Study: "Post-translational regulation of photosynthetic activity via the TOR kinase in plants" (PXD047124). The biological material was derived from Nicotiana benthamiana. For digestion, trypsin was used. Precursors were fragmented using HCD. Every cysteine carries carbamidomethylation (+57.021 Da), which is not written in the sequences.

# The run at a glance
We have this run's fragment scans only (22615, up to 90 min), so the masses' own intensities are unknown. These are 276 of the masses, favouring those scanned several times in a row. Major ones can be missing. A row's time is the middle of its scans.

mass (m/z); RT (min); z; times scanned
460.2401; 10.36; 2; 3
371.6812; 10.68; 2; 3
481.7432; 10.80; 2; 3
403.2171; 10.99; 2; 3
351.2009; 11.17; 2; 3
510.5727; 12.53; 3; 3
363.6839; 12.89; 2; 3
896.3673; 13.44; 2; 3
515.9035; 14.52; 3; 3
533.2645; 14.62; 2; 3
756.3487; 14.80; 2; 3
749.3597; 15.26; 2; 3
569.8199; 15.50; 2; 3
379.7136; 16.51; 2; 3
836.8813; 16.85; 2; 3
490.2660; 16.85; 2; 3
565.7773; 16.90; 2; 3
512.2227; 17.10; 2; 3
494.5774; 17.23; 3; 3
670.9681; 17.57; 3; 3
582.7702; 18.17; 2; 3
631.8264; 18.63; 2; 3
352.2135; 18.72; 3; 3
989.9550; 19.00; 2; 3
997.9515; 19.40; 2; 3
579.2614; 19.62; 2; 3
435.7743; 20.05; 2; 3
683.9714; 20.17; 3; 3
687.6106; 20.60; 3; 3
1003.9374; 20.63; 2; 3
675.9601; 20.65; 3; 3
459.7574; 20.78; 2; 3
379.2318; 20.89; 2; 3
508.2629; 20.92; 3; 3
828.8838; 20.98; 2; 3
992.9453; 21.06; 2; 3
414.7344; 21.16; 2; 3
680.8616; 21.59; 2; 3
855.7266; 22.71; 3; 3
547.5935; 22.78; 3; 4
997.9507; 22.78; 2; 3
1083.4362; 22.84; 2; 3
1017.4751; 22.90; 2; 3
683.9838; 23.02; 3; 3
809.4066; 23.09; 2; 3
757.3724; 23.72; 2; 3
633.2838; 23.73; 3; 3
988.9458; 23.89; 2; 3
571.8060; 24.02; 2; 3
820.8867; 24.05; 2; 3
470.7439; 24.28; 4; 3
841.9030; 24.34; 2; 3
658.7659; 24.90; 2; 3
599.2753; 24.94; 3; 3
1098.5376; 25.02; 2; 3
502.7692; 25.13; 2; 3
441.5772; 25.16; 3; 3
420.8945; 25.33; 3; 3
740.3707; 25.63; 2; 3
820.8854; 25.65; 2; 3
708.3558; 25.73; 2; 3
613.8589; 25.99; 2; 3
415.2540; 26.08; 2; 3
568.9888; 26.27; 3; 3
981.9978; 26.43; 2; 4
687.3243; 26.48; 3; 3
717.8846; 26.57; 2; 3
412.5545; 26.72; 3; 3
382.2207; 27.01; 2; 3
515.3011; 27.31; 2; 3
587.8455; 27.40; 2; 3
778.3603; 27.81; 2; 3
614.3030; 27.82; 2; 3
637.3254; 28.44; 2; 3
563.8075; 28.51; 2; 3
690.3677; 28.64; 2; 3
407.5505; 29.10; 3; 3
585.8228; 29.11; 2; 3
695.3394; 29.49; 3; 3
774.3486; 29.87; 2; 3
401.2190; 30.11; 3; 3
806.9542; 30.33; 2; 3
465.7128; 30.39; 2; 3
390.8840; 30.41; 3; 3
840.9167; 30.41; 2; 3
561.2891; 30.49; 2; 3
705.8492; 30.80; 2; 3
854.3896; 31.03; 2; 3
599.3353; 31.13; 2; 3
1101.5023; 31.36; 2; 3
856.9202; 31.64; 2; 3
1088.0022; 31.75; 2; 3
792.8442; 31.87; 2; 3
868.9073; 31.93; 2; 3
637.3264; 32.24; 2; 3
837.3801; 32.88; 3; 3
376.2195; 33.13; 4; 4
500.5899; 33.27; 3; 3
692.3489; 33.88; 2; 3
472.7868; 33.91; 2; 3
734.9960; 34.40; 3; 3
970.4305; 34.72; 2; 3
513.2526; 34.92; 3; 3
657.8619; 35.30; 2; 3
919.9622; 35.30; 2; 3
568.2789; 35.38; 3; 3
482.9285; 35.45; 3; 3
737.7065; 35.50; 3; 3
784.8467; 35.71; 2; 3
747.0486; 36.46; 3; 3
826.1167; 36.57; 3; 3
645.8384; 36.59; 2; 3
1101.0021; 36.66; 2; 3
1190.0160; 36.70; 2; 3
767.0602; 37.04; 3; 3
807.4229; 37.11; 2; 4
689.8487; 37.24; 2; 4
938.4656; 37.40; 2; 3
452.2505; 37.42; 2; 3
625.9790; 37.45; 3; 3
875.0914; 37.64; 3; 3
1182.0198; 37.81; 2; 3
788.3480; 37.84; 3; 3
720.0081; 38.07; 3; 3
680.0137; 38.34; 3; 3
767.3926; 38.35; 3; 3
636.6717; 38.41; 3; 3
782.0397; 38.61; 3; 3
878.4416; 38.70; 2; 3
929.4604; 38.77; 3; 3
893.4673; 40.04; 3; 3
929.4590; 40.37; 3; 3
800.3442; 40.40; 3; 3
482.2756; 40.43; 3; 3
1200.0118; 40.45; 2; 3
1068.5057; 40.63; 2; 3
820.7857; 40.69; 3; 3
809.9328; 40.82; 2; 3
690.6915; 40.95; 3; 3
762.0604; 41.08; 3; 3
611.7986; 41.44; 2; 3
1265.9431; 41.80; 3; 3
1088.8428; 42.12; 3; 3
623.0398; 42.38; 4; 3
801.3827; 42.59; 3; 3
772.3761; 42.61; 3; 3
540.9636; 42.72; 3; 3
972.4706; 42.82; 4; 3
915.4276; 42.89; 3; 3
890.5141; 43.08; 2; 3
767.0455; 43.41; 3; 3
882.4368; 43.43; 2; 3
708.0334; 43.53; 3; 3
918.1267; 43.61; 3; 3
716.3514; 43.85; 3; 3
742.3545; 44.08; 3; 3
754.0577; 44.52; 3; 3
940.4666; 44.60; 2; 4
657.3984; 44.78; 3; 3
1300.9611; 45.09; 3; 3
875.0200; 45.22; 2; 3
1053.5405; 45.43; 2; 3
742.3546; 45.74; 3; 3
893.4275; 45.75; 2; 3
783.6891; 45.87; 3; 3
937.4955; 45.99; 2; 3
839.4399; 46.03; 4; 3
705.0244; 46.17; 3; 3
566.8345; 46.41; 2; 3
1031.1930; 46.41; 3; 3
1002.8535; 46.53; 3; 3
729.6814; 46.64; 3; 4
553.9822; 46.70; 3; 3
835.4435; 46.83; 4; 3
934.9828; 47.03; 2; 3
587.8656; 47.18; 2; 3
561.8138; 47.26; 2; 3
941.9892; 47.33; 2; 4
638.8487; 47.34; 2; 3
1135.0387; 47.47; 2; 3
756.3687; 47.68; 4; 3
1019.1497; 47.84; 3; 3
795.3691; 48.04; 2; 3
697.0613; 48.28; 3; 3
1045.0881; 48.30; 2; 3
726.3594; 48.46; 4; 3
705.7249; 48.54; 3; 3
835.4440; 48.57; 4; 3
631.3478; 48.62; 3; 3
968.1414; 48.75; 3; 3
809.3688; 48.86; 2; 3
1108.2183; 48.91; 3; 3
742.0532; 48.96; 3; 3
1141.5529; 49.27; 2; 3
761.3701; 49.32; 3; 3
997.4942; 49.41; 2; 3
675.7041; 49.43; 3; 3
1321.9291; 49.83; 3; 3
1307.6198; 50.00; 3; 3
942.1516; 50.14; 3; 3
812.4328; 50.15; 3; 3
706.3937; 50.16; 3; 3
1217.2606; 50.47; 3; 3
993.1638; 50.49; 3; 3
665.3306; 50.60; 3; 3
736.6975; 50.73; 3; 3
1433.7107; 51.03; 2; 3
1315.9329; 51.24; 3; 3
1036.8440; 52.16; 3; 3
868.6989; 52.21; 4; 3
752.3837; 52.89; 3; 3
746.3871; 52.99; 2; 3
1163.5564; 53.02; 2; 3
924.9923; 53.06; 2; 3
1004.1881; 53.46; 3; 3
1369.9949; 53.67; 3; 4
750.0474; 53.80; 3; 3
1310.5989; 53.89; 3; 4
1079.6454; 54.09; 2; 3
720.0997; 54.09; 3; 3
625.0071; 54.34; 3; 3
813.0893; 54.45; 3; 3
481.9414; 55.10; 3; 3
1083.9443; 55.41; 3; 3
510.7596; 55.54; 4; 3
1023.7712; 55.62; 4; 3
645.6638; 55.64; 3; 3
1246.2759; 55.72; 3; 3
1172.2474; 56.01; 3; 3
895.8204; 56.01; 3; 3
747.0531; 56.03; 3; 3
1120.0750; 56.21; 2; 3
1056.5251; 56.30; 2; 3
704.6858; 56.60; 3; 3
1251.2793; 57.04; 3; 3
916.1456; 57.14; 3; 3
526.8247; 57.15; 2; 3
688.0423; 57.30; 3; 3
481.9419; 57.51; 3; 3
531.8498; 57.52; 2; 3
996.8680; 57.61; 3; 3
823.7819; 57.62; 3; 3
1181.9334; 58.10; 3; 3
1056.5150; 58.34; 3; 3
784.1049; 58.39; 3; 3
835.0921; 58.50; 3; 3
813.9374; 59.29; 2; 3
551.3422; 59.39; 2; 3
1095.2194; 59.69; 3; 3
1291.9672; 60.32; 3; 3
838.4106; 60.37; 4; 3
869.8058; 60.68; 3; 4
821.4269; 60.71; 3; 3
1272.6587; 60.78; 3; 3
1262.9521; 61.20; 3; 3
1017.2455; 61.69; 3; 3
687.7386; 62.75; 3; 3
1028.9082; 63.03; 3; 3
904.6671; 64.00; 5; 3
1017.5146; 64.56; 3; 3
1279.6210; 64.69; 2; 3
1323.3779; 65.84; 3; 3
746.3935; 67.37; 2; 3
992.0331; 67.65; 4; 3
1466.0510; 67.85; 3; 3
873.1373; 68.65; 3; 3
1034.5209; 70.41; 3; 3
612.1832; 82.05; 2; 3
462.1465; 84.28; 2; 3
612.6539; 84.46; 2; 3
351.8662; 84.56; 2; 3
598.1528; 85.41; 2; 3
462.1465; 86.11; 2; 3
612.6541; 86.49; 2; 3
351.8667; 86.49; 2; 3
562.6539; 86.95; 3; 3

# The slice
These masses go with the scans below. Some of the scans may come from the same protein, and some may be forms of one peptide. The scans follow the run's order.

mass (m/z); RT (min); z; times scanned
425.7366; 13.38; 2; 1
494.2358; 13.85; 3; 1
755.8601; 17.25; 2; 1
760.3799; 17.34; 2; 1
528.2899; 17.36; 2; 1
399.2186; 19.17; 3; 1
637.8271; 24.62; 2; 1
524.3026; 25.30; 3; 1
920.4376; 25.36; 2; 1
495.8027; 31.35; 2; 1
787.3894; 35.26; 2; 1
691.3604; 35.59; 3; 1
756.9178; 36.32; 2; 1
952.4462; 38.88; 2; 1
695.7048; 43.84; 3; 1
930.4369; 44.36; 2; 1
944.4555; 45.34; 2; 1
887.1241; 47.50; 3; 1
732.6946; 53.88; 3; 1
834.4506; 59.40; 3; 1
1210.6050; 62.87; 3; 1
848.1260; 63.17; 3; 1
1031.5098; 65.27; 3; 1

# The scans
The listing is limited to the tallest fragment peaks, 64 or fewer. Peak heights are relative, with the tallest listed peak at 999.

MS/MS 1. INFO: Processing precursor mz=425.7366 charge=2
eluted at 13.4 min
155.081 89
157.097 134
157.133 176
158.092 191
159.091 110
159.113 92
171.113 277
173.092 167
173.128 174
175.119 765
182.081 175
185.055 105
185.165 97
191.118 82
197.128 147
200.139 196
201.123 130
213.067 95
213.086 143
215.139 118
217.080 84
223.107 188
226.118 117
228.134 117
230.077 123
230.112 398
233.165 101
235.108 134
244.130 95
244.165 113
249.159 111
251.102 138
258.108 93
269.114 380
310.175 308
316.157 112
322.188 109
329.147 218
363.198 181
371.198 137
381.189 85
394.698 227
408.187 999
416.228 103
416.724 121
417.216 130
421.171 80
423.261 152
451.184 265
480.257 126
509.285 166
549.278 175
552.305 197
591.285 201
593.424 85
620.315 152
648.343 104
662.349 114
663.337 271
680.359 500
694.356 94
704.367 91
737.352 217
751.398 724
Proposed sequence: VAQEIYK - 0.99
Protein: Uncharacterized protein At5g49945-like (LOC104233500, A0A1U7XE17, Nicotiana sylvestris)
Assigned peaks: {"b2": 171.113, "y2": 310.175, "AQE internal": 329.147, "y3": 423.261, "y4": 552.305, "y5-H2O": 662.349, "y5-NH3": 663.337, "y5": 680.359, "b6": 704.367, "y6": 751.398}

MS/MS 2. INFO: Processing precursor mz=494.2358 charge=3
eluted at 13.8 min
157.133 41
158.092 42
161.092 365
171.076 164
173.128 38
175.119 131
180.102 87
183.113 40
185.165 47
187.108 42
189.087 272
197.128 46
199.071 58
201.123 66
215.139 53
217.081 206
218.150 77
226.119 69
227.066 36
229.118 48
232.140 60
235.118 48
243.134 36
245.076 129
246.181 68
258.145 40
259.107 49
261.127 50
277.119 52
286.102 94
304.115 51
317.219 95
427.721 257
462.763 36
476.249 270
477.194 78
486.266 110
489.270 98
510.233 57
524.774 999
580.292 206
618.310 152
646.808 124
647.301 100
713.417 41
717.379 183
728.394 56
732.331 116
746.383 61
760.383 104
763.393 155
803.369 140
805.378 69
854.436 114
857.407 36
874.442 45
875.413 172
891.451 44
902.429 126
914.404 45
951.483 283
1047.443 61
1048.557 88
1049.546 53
Proposed sequence: STDEPPHVEGDAVK - 0.99
Protein: Chloroplast stem-loop binding protein of 41 kDa a, chloroplastic (LOC104242851, A0A1U7YBU4, Nicotiana sylvestris)
Assigned peaks: {"a2": 161.092, "b2-H2O": 171.076, "b2": 189.087, "TD-H2O internal": 199.071, "VE-CO internal": 201.123, "TD internal": 217.081, "DE-H2O internal": 227.066, "VE internal": 229.118, "PH internal": 235.118, "DE internal": 245.076, "y2": 246.181, "b3-H2O": 286.102, "b3": 304.115, "y3": 317.219, "y8(2+)": 427.721, "y9(2+)": 476.249, "y5": 489.270, "y10(2+)": 524.774, "y11-H2O(2+)": 580.292, "y6": 618.310, "y12(2+)": 646.808, "y7": 717.379, "y8": 854.436, "y9": 951.483}

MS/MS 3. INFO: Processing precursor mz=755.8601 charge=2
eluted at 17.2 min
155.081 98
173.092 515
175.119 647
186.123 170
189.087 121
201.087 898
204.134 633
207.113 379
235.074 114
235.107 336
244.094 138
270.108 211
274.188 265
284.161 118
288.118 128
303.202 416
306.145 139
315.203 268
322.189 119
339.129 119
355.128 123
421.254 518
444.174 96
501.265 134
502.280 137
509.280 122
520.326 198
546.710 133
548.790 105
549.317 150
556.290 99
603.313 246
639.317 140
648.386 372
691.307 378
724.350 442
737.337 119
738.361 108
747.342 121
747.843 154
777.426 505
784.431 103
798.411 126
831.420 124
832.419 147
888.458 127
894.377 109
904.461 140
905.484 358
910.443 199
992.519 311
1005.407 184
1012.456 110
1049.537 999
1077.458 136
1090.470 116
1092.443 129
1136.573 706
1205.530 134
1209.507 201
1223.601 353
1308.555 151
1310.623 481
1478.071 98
Proposed sequence: AESSSGSQEQVFVR - 0.99
Protein: Cullin-1 (LOC104210562, A0A1U7UUB1, Nicotiana sylvestris)
Assigned peaks: {"a2": 173.092, "y1": 175.119, "b2": 201.087, "b3-H2O": 270.108, "y2": 274.188, "b3": 288.118, "y3": 421.254, "b5-H2O": 444.174, "y4": 520.326, "y5": 648.386, "p-NH3(2+)": 747.342, "p-NH3(2+)+i": 747.843, "y6": 777.426, "y7-NH3": 888.458, "y7": 905.484, "y8": 992.519, "y9": 1049.537, "b11": 1090.470, "y10": 1136.573, "y11": 1223.601, "y12": 1310.623}

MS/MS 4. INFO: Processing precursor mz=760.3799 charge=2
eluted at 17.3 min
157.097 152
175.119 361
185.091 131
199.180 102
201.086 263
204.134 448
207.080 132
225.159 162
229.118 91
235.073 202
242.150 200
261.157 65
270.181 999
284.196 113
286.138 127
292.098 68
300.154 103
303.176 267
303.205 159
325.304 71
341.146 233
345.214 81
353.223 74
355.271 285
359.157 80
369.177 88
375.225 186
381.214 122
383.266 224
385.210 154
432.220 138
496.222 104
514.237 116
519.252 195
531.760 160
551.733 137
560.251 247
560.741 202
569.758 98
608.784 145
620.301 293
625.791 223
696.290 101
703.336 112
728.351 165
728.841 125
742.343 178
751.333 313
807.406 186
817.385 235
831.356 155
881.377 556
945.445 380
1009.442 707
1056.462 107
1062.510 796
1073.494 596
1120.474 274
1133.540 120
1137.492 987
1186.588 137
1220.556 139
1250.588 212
Proposed sequence: VGLIQQNM(ox)TSEQR - 0.99
Protein: Protein translocase subunit SecA (LOC107827375, A0A1S4D963, Nicotiana tabacum)
Assigned peaks: {"b2": 157.097, "y1": 175.119, "IQ internal": 242.150, "b3": 270.181, "GLI internal": 284.196, "y2": 303.176, "a4": 355.271, "b4": 383.266, "y3": 432.220, "y8-H2O(2+)": 496.222, "y4": 519.252, "y9-H2O(2+)": 560.251, "y9-NH3(2+)": 560.741, "y5": 620.301, "y10(2+)": 625.791, "y6-CH4SO": 703.336, "y7-CH4SO": 817.385, "y7": 881.377, "y8-CH4SO": 945.445, "y8": 1009.442, "y9-CH4SO": 1073.494, "y9-NH3": 1120.474, "y9": 1137.492, "y10-CH4SO": 1186.588, "y10": 1250.588}

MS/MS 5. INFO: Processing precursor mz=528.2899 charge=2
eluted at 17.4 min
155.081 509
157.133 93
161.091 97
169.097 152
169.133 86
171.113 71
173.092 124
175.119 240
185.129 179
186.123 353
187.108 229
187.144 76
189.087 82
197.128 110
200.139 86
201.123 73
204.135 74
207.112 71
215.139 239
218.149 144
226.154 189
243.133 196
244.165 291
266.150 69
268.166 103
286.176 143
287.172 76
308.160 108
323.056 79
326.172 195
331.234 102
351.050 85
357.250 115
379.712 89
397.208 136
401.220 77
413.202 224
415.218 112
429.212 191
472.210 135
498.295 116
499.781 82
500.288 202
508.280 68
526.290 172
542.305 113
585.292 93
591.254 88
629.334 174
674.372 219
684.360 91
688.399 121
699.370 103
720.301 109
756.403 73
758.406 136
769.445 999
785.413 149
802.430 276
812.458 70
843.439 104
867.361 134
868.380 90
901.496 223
Proposed sequence: GPVQDEVIAK - 0.99
Protein: Protein translocase subunit SecA (LOC107827375, A0A1S4D963, Nicotiana tabacum)
Assigned peaks: {"b2": 155.081, "y2-H2O": 200.139, "y2-NH3": 201.123, "y2": 218.149, "a3": 226.154, "y3": 331.234, "y9(2+)": 499.781, "y6": 674.372, "y7": 802.430, "y8": 901.496}
Probable co-eluting peptide: TGKPSLDLPK (2+, m/z 528.31): y2 244.165, b3 287.172, y3 357.250, b7 699.370, y7 769.445

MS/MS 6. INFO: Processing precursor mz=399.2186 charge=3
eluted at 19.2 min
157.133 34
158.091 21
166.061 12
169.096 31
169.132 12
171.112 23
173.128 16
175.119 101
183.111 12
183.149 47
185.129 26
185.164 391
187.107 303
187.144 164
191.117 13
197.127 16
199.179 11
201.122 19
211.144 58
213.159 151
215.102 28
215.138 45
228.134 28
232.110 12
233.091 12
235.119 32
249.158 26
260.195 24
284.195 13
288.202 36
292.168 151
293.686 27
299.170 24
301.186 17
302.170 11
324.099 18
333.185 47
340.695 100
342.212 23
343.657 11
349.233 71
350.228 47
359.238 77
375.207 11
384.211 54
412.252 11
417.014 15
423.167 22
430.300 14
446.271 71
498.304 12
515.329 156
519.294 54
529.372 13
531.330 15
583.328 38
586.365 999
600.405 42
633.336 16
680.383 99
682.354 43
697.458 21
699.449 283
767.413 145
Proposed sequence: DVTISPHISAR - 0.99
Protein: 2-hydroxyisoflavanone dehydratase (LOC107768141, A0A024AYA4, Nicotiana tabacum)
Assigned peaks: {"y1-NH3": 158.091, "y1": 175.119, "a2": 187.107, "b2": 215.102, "y5(2+)": 292.168, "TIS internal": 302.170, "y3": 333.185, "y6(2+)": 340.695, "y7-H2O(2+)": 375.207, "y7(2+)": 384.211, "y4": 446.271, "y5": 583.328, "y6": 680.383, "y7": 767.413}

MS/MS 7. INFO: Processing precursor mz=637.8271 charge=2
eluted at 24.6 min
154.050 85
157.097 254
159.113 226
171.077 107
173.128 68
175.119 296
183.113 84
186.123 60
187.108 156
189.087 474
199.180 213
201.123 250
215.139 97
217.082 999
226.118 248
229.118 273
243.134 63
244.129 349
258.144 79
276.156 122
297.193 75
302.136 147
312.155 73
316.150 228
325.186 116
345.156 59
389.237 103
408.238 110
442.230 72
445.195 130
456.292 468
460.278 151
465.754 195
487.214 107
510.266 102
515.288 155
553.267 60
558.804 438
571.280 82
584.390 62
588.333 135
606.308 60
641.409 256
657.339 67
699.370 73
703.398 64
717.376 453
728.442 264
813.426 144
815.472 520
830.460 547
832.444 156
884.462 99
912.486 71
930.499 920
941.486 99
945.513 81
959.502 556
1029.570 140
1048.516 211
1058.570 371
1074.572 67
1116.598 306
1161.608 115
Proposed sequence: SEVEIEQALEK - 0.99
Protein: aspartate--tRNA ligase (LOC104238567, A0A1U7XK50, Nicotiana sylvestris)
Assigned peaks: {"a2": 189.087, "b2": 217.082, "y2-H2O": 258.144, "y2": 276.156, "b3": 316.150, "y3": 389.237, "IEQA internal": 442.230, "b4": 445.195, "y4": 460.278, "y5": 588.333, "y6-H2O": 699.370, "y6": 717.376, "y7": 830.460, "y8-H2O": 941.486, "y8": 959.502, "y9": 1058.570}
Probable co-eluting peptide: ADGFAGVFPEHK (2+, m/z 637.81): y4 510.266, y5 657.339, y7 813.426, y8 884.462

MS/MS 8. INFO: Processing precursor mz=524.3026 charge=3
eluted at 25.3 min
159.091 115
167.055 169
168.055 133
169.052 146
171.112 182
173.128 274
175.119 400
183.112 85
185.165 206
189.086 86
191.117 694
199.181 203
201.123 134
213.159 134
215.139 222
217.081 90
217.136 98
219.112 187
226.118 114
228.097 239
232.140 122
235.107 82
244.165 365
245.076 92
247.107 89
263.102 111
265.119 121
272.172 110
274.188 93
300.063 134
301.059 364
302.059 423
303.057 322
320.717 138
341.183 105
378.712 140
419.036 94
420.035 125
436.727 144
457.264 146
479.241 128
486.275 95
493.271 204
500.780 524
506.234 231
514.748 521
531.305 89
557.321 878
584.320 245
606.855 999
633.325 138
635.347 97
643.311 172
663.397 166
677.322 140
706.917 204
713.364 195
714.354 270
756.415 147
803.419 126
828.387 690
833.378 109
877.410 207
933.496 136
Proposed sequence: ASSIVISGTDIVRPR - 0.99
Protein: a variant or close relative of Fumarylacetoacetase (LOC104210487, A0A1U7UNH4, Nicotiana sylvestris)
Assigned peaks: {"y1": 175.119, "b3-H2O": 228.097, "y2": 272.172, "y5(2+)": 320.717, "b4-H2O": 341.183, "y8(2+)": 457.264, "y9(2+)": 500.780, "y10(2+)": 557.321, "y11(2+)": 606.855, "y12(2+)": 663.397, "y13(2+)": 706.917}

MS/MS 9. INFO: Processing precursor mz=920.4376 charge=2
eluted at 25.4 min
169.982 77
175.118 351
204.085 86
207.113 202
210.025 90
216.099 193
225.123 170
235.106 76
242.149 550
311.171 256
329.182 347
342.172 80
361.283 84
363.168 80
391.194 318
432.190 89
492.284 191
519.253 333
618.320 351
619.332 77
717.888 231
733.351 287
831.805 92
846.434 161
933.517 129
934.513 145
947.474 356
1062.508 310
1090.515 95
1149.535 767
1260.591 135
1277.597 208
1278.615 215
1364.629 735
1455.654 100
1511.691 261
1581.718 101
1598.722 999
Proposed sequence: IQSFSQSDTLDVQTDR - 0.99
Protein: Proteasome activator subunit 4 isoform X1 (LOC104214177, A0A1U7VIF7, Nicotiana sylvestris)
Assigned peaks: {"y1": 175.118, "SF-CO internal": 207.113, "QS internal": 216.099, "b2-NH3": 225.123, "SF internal": 235.106, "b2": 242.149, "b3-H2O": 311.171, "b3": 329.182, "QSF internal": 363.168, "y3": 391.194, "y4": 519.253, "y5": 618.320, "y6": 733.351, "y7": 846.434, "y8": 947.474, "y9": 1062.508, "b10-NH3": 1090.515, "y10": 1149.535, "y11-NH3": 1260.591, "y11": 1277.597, "y12": 1364.629, "y13": 1511.691, "y14-NH3": 1581.718, "y14": 1598.722}

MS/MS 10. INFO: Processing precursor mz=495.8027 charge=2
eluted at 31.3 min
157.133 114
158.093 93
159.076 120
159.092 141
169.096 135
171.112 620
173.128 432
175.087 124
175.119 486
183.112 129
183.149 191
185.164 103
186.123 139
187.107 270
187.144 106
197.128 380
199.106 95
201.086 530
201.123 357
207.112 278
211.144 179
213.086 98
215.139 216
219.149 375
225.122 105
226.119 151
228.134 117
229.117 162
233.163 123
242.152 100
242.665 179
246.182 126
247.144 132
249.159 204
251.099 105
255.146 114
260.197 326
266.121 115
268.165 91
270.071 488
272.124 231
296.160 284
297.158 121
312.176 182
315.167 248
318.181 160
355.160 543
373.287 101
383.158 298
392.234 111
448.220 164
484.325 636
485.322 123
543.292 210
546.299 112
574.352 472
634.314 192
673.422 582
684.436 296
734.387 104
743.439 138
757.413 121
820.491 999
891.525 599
Proposed sequence: VAFVNSILK - 0.99
Protein: Proteasome activator subunit 4 isoform X1 (LOC104214177, A0A1U7VIF7, Nicotiana sylvestris)
Assigned peaks: {"b2": 171.112, "y2": 260.197, "NSI internal": 315.167, "b3": 318.181, "FVNS internal": 448.220, "y5": 574.352, "y6": 673.422, "y7": 820.491, "y8": 891.525}

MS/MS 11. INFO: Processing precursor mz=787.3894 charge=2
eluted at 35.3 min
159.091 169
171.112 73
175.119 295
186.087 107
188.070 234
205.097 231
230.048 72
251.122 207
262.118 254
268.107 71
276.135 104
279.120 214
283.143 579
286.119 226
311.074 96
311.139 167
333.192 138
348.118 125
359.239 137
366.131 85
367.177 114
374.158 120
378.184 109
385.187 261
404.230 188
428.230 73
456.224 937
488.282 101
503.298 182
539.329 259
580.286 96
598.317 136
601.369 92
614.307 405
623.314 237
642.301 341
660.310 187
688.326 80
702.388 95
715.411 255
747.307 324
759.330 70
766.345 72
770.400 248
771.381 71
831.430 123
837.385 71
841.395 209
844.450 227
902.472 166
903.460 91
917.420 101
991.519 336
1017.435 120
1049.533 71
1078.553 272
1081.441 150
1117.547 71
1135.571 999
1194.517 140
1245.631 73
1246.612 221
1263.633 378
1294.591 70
Proposed sequence: YFQGSFENLEAIR - 0.99
Protein: indole-3-glycerol-phosphate synthase (LOC104242580, A0A1U7Y9N8, Nicotiana sylvestris)
Assigned peaks: {"y1": 175.119, "a2": 283.143, "b2": 311.139, "y3": 359.239, "y4": 488.282, "y5": 601.369, "y11-H2O(2+)": 623.314, "y6": 715.411, "y7": 844.450, "y8": 991.519, "y9": 1078.553, "y10": 1135.571, "y11-H2O": 1245.631, "y11-NH3": 1246.612, "y11": 1263.633}

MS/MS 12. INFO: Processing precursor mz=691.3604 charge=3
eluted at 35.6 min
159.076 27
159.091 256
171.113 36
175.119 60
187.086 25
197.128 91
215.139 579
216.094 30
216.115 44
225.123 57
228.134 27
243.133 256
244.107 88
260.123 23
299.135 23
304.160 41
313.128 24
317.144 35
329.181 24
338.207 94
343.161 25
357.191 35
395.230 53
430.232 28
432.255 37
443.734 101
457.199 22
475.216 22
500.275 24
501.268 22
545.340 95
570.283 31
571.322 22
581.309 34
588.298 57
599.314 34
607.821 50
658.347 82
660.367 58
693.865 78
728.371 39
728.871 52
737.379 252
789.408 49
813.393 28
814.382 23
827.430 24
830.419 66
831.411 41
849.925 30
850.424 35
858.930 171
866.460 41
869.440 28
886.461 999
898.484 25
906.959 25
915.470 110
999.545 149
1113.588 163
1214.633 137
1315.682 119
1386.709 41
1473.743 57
Proposed sequence: EILGWSATTNLPEDLKER - 0.99
Protein: Chloroplast stem-loop binding protein of 41 kDa a, chloroplastic (LOC104242851, A0A1U7YBU4, Nicotiana sylvestris)
Assigned peaks: {"SA internal": 159.076, "immonium W": 159.091, "LG internal": 171.113, "y1": 175.119, "a2": 215.139, "b2-H2O": 225.123, "NL internal": 228.134, "b2": 243.133, "GW internal": 244.107, "SAT internal": 260.123, "TTN-H2O internal": 299.135, "y2": 304.160, "TTN internal": 317.144, "TNL internal": 329.181, "b3-H2O": 338.207, "LGW internal": 357.191, "b4-H2O": 395.230, "TTNL internal": 430.232, "y3": 432.255, "y7(2+)": 443.734, "y8(2+)": 500.275, "y4": 545.340, "a5": 571.322, "b5-H2O": 581.309, "b5": 599.314, "y10(2+)": 607.821, "y11(2+)": 658.347, "y5": 660.367, "y12(2+)": 693.865, "y13-H2O(2+)": 728.371, "y13-NH3(2+)": 728.871, "y13(2+)": 737.379, "y6": 789.408, "y14(2+)": 830.419, "y15-H2O(2+)": 849.925, "y15-H2O(2+)+i": 850.424, "y15(2+)": 858.930, "y7-NH3": 869.440, "y7": 886.461, "y16-NH3(2+)": 906.959, "y16(2+)": 915.470, "y8": 999.545, "y9": 1113.588, "y10": 1214.633, "y11": 1315.682, "y12": 1386.709, "y13": 1473.743}

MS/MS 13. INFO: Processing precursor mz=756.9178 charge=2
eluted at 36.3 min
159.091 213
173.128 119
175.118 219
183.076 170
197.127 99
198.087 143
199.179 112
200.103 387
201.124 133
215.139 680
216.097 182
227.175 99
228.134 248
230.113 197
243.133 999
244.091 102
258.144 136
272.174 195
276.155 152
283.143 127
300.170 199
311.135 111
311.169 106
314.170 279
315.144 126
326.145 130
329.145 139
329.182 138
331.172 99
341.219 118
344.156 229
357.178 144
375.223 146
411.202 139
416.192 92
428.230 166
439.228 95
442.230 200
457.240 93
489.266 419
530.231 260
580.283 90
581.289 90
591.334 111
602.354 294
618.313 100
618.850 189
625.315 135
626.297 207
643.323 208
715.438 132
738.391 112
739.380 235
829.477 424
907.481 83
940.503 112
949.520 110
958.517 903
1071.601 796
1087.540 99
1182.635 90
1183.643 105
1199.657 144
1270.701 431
Proposed sequence: LEAQIENLLNVEK - 0.99
Protein: 26S proteasome non-ATPase regulatory subunit 12 homolog A-like (LOC104230021, A0A1U7WUS5, Nicotiana sylvestris)
Assigned peaks: {"LL-CO internal": 199.179, "AQ internal": 200.103, "a2": 215.139, "EN-CO internal": 216.097, "LL internal": 227.175, "NL internal": 228.134, "b2": 243.133, "EN internal": 244.091, "y2-H2O": 258.144, "y2": 276.155, "EAQ-H2O internal": 311.135, "b3": 314.170, "EAQ internal": 329.145, "NLL internal": 341.219, "IEN internal": 357.178, "y3": 375.223, "b4": 442.230, "y4": 489.266, "y10-H2O(2+)": 591.334, "y5": 602.354, "y6": 715.438, "y7": 829.477, "y8-H2O": 940.503, "y8": 958.517, "y9": 1071.601, "y10-NH3": 1182.635, "y10-NH3+i": 1183.643, "y10": 1199.657, "y11": 1270.701}

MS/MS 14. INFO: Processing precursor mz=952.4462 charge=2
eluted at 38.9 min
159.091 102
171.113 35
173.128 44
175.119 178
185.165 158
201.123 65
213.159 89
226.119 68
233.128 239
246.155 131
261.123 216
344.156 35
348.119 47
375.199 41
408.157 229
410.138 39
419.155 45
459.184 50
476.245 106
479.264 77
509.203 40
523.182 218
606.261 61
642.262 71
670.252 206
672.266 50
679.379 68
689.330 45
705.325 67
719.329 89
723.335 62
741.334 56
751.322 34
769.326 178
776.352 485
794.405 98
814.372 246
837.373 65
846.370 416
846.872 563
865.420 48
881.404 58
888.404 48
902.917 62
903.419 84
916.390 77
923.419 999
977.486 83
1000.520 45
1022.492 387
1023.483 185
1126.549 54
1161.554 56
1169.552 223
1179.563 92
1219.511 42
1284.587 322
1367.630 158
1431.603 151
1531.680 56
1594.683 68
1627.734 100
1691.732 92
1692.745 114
Proposed sequence: VLPYM(ox)DFVFGNETEAR - 0.99
Protein: Adenosine kinase (LOC104230519, A0A1U7X455, Nicotiana sylvestris)
Assigned peaks: {"y1": 175.119, "a2": 185.165, "b2": 213.159, "PY-CO internal": 233.128, "y2": 246.155, "PY internal": 261.123, "y3": 375.199, "PYM(ox) internal": 408.157, "M(ox)DF internal": 410.138, "y4": 476.245, "M(ox)DFV internal": 509.203, "PYM(ox)D internal": 523.182, "PYM(ox)DF internal": 670.252, "y6": 719.329, "y7": 776.352, "y14-CH4SO(2+)": 814.372, "y14-H2O(2+)": 837.373, "y14(2+)": 846.370, "y14(2+)+i": 846.872, "y15(2+)": 902.917, "y15(2+)+i": 903.419, "y8": 923.419, "y9": 1022.492, "y10": 1169.552, "y11": 1284.587, "y12": 1431.603, "y13": 1594.683, "y14-CH4SO": 1627.734, "y14": 1691.732, "y14+i": 1692.745}

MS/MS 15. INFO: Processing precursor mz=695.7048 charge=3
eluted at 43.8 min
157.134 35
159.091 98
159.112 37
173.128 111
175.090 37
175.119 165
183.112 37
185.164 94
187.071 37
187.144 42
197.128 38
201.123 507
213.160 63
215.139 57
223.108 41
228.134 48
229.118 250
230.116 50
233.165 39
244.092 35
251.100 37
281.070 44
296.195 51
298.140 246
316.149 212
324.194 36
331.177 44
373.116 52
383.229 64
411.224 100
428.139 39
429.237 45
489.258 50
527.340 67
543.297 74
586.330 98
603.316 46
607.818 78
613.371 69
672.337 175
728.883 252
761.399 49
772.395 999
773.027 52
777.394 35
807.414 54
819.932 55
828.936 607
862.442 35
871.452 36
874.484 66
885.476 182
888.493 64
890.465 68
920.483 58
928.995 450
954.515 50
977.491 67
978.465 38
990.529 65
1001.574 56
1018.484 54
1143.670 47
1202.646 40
Proposed sequence: DLSLLSLEENPFAEPVRR - 0.99
Protein: Probable phosphoinositide phosphatase SAC9 (LOC104243218, A0A1U7YD01, Nicotiana sylvestris)
Assigned peaks: {"y1": 175.119, "PV internal": 197.128, "a2": 201.123, "b2": 229.118, "EN internal": 244.092, "b3-H2O": 298.140, "b3": 316.149, "b4-H2O": 411.224, "b4": 429.237, "y4": 527.340, "y9(2+)": 543.297, "y10(2+)": 607.818, "y11(2+)": 672.337, "y12(2+)": 728.883, "y13(2+)": 772.395, "y14-H2O(2+)": 819.932, "y14(2+)": 828.936, "y7": 874.484, "y15(2+)": 885.476, "y16-NH3(2+)": 920.483, "y16(2+)": 928.995, "y8-NH3": 954.515}

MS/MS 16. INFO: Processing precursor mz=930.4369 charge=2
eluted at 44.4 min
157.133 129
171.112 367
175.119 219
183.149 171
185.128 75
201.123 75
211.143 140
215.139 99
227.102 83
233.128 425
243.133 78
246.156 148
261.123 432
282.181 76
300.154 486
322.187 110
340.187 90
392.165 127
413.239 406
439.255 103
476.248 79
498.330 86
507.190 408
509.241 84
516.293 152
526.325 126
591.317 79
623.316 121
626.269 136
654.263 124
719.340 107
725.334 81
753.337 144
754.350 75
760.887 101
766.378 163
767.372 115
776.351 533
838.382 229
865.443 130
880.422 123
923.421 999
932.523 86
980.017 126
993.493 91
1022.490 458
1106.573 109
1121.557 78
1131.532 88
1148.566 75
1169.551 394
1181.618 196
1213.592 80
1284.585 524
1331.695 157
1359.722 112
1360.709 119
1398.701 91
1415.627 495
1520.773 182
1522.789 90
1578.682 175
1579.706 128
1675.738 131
Proposed sequence: ALPYMDFVFGNETEAR - 0.99
Protein: a variant or close relative of Adenosine kinase (LOC104230519, A0A1U7X455, Nicotiana sylvestris)
Assigned peaks: {"a2": 157.133, "y1": 175.119, "b2": 185.128, "y2": 246.156, "b3": 282.181, "PYM internal": 392.165, "y4": 476.248, "PYMD internal": 507.190, "DFVF internal": 509.241, "PYMDF internal": 654.263, "y6": 719.340, "y7": 776.351, "b7": 838.382, "y8": 923.421, "y9": 1022.490, "y10": 1169.551, "y11": 1284.585, "y12": 1415.627, "y13": 1578.682, "y14": 1675.738}
Probable co-eluting peptide: GLENDPIEIDFTPPFR (2+, m/z 930.47): b2 171.112, b3 300.154, y2 322.187, y4 516.293, y9 1121.557, y11 1331.695

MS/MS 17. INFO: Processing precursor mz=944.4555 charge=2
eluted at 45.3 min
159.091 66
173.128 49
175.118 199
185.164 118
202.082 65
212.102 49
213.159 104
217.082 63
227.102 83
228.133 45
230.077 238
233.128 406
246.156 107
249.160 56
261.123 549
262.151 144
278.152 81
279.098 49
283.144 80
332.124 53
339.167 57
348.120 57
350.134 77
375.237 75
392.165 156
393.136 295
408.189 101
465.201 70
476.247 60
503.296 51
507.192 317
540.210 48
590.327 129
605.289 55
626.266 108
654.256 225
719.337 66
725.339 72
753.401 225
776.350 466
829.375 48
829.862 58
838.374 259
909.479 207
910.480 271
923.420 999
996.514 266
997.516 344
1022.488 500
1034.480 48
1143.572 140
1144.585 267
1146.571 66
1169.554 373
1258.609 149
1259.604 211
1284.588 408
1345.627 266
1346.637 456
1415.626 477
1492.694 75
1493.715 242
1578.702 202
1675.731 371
Relative to scan 14, this peptide measures about 15.98 Da lighter. Shared peaks include that scan's b2, y1, y2, y4, y7, y8, y9 and y11. Shifted by that mass, divided by the ion's charge: scan 14's y12 to 1415.626, y13 to 1578.702, y14 to 1675.731, y14(2+) to 838.374.
Proposed sequence: VLPYMDFVFGNETEAR - 0.99
Protein: Adenosine kinase (LOC104230519, A0A1U7X455, Nicotiana sylvestris)
Assigned peaks: {"y1": 175.118, "a2": 185.164, "b2": 213.159, "PY-CO internal": 233.128, "y2": 246.156, "PY internal": 261.123, "PYM internal": 392.165, "y4": 476.247, "PYMD internal": 507.192, "y5": 605.289, "PYMDF internal": 654.256, "b6": 719.337, "y7": 776.350, "y14-H2O(2+)": 829.375, "y14-NH3(2+)": 829.862, "y14(2+)": 838.374, "y8": 923.420, "y9": 1022.488, "b10": 1169.554, "y11": 1284.588, "y12": 1415.626, "y13": 1578.702, "y14": 1675.731}

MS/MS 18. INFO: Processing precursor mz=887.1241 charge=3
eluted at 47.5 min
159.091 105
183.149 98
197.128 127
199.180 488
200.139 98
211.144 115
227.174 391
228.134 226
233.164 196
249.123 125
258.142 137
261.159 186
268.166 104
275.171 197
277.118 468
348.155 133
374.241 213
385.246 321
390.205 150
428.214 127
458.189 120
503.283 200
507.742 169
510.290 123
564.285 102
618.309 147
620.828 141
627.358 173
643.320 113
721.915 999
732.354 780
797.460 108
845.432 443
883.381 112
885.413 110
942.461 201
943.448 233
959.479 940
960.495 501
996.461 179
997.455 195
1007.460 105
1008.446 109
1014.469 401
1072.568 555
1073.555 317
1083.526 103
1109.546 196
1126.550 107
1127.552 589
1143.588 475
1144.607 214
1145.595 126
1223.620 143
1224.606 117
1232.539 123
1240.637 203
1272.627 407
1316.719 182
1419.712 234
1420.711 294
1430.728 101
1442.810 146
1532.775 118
Proposed sequence: IIETAGDNEALLFEALNINDEVQK - 0.99
Protein: TOM1-like protein 2 (LOC107817777, A0A1S4CDB0, Nicotiana tabacum)
Assigned peaks: {"a2": 199.180, "LN-CO internal": 200.139, "b2": 227.174, "LN internal": 228.134, "LF-CO internal": 233.164, "FE-CO internal": 249.123, "y2-NH3": 258.142, "LF internal": 261.159, "y2": 275.171, "FE internal": 277.118, "FEA internal": 348.155, "y3": 374.241, "NEAL internal": 428.214, "NDEV internal": 458.189, "y4": 503.283, "b5-H2O": 510.290, "y5": 618.309, "y6": 732.354, "y7": 845.432, "y8-NH3": 942.461, "b9": 943.448, "y8": 959.479, "b10-H2O": 996.461, "b10-NH3": 997.455, "b10": 1014.469, "y9": 1072.568, "b11-H2O": 1109.546, "b11": 1127.552, "y10": 1143.588, "b12-NH3": 1223.620, "b12": 1240.637, "y11": 1272.627, "y12": 1419.712, "y12+i": 1420.711, "y13": 1532.775}

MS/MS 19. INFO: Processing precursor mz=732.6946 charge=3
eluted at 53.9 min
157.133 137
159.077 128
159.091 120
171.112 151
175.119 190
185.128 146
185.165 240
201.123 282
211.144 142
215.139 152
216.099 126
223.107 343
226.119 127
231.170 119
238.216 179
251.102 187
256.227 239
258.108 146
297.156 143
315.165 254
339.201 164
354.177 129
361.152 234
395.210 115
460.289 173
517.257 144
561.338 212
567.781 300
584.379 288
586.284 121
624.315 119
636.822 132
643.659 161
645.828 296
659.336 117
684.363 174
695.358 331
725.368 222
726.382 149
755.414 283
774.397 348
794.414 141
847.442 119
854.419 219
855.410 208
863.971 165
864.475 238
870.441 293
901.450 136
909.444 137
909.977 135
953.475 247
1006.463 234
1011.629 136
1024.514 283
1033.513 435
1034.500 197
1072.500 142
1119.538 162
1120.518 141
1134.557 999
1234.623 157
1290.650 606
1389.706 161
Proposed sequence: IAEAADLMQEVAVETFGAMAK picked at isotope +1 - 0.90
Protein: 26S proteasome non-ATPase regulatory subunit 12 homolog A-like (LOC104230021, A0A1U7WUS5, Nicotiana sylvestris)
Assigned peaks: {"a2": 157.133, "b2": 185.128, "y2-NH3": 201.123, "y7-H2O(2+)": 354.177, "y6": 624.315, "b7": 684.363, "y7": 725.368, "y8": 854.419, "y9": 953.475, "y10": 1024.514, "b10": 1072.500, "y12-H2O": 1234.623}

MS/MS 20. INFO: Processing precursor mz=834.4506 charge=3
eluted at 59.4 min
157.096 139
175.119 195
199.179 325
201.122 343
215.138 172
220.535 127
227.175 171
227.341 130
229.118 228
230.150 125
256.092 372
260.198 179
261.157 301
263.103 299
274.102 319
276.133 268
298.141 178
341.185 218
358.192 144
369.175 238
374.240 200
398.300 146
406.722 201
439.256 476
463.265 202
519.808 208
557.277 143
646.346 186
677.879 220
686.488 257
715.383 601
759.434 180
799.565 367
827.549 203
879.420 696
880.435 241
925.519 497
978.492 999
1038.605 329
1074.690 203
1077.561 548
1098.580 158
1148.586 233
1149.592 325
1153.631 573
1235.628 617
Proposed sequence: ILLGM(ox)GNPLLDISAVVDQDFLNK - 0.99
Protein: a variant or close relative of Adenosine kinase (LOC104230519, A0A1U7X455, Nicotiana sylvestris)
Assigned peaks: {"a2": 199.179, "IS internal": 201.122, "b2": 227.175, "LD internal": 229.118, "y2": 261.157, "DF internal": 263.103, "y3": 374.240, "PLLD internal": 439.256, "b7": 715.383, "y7": 879.420, "b9": 925.519, "y8": 978.492, "b10": 1038.605, "y9": 1077.561, "y10": 1148.586, "y10+i": 1149.592, "b11": 1153.631, "y11": 1235.628}

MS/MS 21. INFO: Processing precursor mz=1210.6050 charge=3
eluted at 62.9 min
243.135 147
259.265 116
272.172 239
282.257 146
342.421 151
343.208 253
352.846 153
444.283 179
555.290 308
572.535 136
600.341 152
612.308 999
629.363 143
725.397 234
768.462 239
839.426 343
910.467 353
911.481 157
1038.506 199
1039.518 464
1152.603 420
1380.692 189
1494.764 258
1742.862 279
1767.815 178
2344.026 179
Proposed sequence: ALEADDLQSLLIEYAELTM(ox)NDILEANIGPDAPR - 0.90
Protein: Protein translocase subunit SecA (LOC107827375, A0A1S4D963, Nicotiana tabacum)
Assigned peaks: {"LE internal": 243.135, "y2": 272.172, "y3": 343.208, "y5": 555.290, "y6": 612.308, "y7": 725.397, "y8": 839.426, "y9": 910.467, "b10-H2O": 1038.506, "y10": 1039.518, "y11": 1152.603, "y13": 1380.692, "y14": 1494.764, "y16": 1742.862}

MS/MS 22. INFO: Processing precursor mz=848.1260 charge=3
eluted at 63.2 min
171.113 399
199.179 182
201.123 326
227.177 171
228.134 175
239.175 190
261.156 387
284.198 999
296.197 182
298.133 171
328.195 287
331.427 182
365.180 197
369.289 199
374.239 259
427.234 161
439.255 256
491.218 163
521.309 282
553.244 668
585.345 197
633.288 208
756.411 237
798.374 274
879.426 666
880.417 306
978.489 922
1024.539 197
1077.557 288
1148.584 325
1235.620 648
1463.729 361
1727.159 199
Relative to scan 20, this peptide measures about 41.03 Da heavier. Recurring here: that scan's y2, y3, y7, y8, y9, y10 and y11. Moved by the same mass: scan 20's b7 to 756.411 (b8 here).
Proposed sequence: GILLGMGNPLLDISAVVDQDFLNK - 0.99
Protein: a variant or close relative of Adenosine kinase (LOC104230519, A0A1U7X455, Nicotiana sylvestris)
Assigned peaks: {"b2": 171.113, "IL-CO internal": 199.179, "IS internal": 201.123, "IL internal": 227.177, "LN internal": 228.134, "y2": 261.156, "b3": 284.198, "y3": 374.239, "PLLD internal": 439.255, "y4": 521.309, "b6": 585.345, "b8": 756.411, "y7": 879.426, "y8": 978.489, "y9": 1077.557, "y10": 1148.584, "y11": 1235.620, "y13": 1463.729}

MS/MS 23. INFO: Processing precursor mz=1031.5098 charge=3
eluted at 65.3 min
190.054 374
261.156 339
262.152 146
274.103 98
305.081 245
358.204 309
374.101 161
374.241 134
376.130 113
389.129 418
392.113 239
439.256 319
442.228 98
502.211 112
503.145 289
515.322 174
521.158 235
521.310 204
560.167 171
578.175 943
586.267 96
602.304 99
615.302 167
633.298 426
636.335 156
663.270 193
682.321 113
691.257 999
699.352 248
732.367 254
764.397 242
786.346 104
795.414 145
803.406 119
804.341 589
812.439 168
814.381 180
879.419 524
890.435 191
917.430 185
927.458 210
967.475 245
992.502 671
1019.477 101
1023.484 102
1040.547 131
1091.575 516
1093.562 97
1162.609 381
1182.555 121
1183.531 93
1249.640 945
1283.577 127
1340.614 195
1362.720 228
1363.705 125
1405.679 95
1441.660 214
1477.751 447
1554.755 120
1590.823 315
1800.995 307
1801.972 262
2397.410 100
Proposed sequence: (ac)-M(ox)DSEGILLGM(ox)GNPLLDISAVIDQDFLNK - 0.99
Protein: a variant or close relative of Adenosine kinase (LOC104230519, A0A1U7X455, Nicotiana sylvestris)
Assigned peaks: {"b1": 190.054, "y2": 261.156, "SEG internal": 274.103, "b2": 305.081, "b3-H2O": 374.101, "y3": 374.241, "GM(ox)GN internal": 376.130, "DSEG internal": 389.129, "b3": 392.113, "PLLD internal": 439.256, "b4-H2O": 503.145, "b4": 521.158, "y4": 521.310, "b5-H2O": 560.167, "b5": 578.175, "y5": 636.335, "a6": 663.270, "b6": 691.257, "y6": 764.397, "b7-H2O": 786.346, "b7": 804.341, "y7": 879.419, "b8": 917.430, "y8": 992.502, "y9": 1091.575, "y10": 1162.609, "y11": 1249.640, "y12": 1362.720, "y13": 1477.751, "y14": 1590.823, "y16": 1800.995}

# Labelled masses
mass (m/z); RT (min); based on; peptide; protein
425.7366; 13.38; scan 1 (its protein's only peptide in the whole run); VAQEIYK; Uncharacterized protein At5g49945-like (A0A1U7XE17) (rests on one peptide)
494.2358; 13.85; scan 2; STDEPPHVEGDAVK; Chloroplast stem-loop binding protein of 41 kDa a, chloroplastic (A0A1U7YBU4)
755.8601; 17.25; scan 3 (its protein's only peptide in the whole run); AESSSGSQEQVFVR; Cullin-1 (A0A1U7UUB1) (rests on one peptide)
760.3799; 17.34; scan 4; VGLIQQNM(ox)TSEQR; Protein translocase subunit SecA (A0A1S4D963)
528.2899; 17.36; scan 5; GPVQDEVIAK; Protein translocase subunit SecA (A0A1S4D963)
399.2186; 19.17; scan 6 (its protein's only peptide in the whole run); DVTISPHISAR; 2-hydroxyisoflavanone dehydratase (A0A024AYA4) (rests on one peptide)
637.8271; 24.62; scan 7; SEVEIEQALEK; aspartate--tRNA ligase (A0A1U7XK50)
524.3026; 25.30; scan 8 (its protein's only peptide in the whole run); ASSIVISGTDIVRPR; a variant or close relative of Fumarylacetoacetase (A0A1U7UNH4) (rests on one peptide)
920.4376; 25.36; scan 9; IQSFSQSDTLDVQTDR; Proteasome activator subunit 4 isoform X1 (A0A1U7VIF7)
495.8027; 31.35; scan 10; VAFVNSILK; Proteasome activator subunit 4 isoform X1 (A0A1U7VIF7)
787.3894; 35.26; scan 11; YFQGSFENLEAIR; indole-3-glycerol-phosphate synthase (A0A1U7Y9N8)
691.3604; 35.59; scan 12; EILGWSATTNLPEDLKER; Chloroplast stem-loop binding protein of 41 kDa a, chloroplastic (A0A1U7YBU4)
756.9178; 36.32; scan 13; LEAQIENLLNVEK; 26S proteasome non-ATPase regulatory subunit 12 homolog A-like (A0A1U7WUS5)
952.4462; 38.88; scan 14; VLPYM(ox)DFVFGNETEAR; Adenosine kinase (A0A1U7X455)
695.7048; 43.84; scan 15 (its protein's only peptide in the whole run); DLSLLSLEENPFAEPVRR; Probable phosphoinositide phosphatase SAC9 (A0A1U7YD01) (rests on one peptide)
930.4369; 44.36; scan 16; ALPYMDFVFGNETEAR; a variant or close relative of Adenosine kinase (A0A1U7X455)
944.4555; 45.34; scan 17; VLPYMDFVFGNETEAR; Adenosine kinase (A0A1U7X455)
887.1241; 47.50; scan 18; IIETAGDNEALLFEALNINDEVQK; TOM1-like protein 2 (A0A1S4CDB0)
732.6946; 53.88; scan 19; IAEAADLMQEVAVETFGAMAK picked at isotope +1; 26S proteasome non-ATPase regulatory subunit 12 homolog A-like (A0A1U7WUS5)
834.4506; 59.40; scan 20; ILLGM(ox)GNPLLDISAVVDQDFLNK; a variant or close relative of Adenosine kinase (A0A1U7X455)
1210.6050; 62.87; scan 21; ALEADDLQSLLIEYAELTM(ox)NDILEANIGPDAPR; Protein translocase subunit SecA (A0A1S4D963)
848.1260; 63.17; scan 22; GILLGMGNPLLDISAVVDQDFLNK; a variant or close relative of Adenosine kinase (A0A1U7X455)
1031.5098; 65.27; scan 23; (ac)-M(ox)DSEGILLGM(ox)GNPLLDISAVIDQDFLNK; a variant or close relative of Adenosine kinase (A0A1U7X455)

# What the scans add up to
- Scans 2 and 12: 2 peptides of Chloroplast stem-loop binding protein of 41 kDa a, chloroplastic (LOC104242851, A0A1U7YBU4, Nicotiana sylvestris). These scans cover residues 194-207 and 353-370 of its 402 residues.
- Scans 4, 5 and 21: 3 peptides of Protein translocase subunit SecA (LOC107827375, A0A1S4D963, Nicotiana tabacum). These scans cover residues 235-247, 670-679 and 819-851 of its 1028 residues.
- Scans 9 and 10: 2 peptides of Proteasome activator subunit 4 isoform X1 (LOC104214177, A0A1U7VIF7, Nicotiana sylvestris). These scans cover residues 370-378 and 1521-1536 of its 1815 residues.
- Scans 13 and 19: 2 peptides of 26S proteasome non-ATPase regulatory subunit 12 homolog A-like (LOC104230021, A0A1U7WUS5, Nicotiana sylvestris). These scans cover residues 7-19 and 126-146 of its 442 residues.
- Scans 14, 16, 17, 20, 22 and 23: 5 peptides of Adenosine kinase (LOC104230519, A0A1U7X455, Nicotiana sylvestris) or of its close relatives.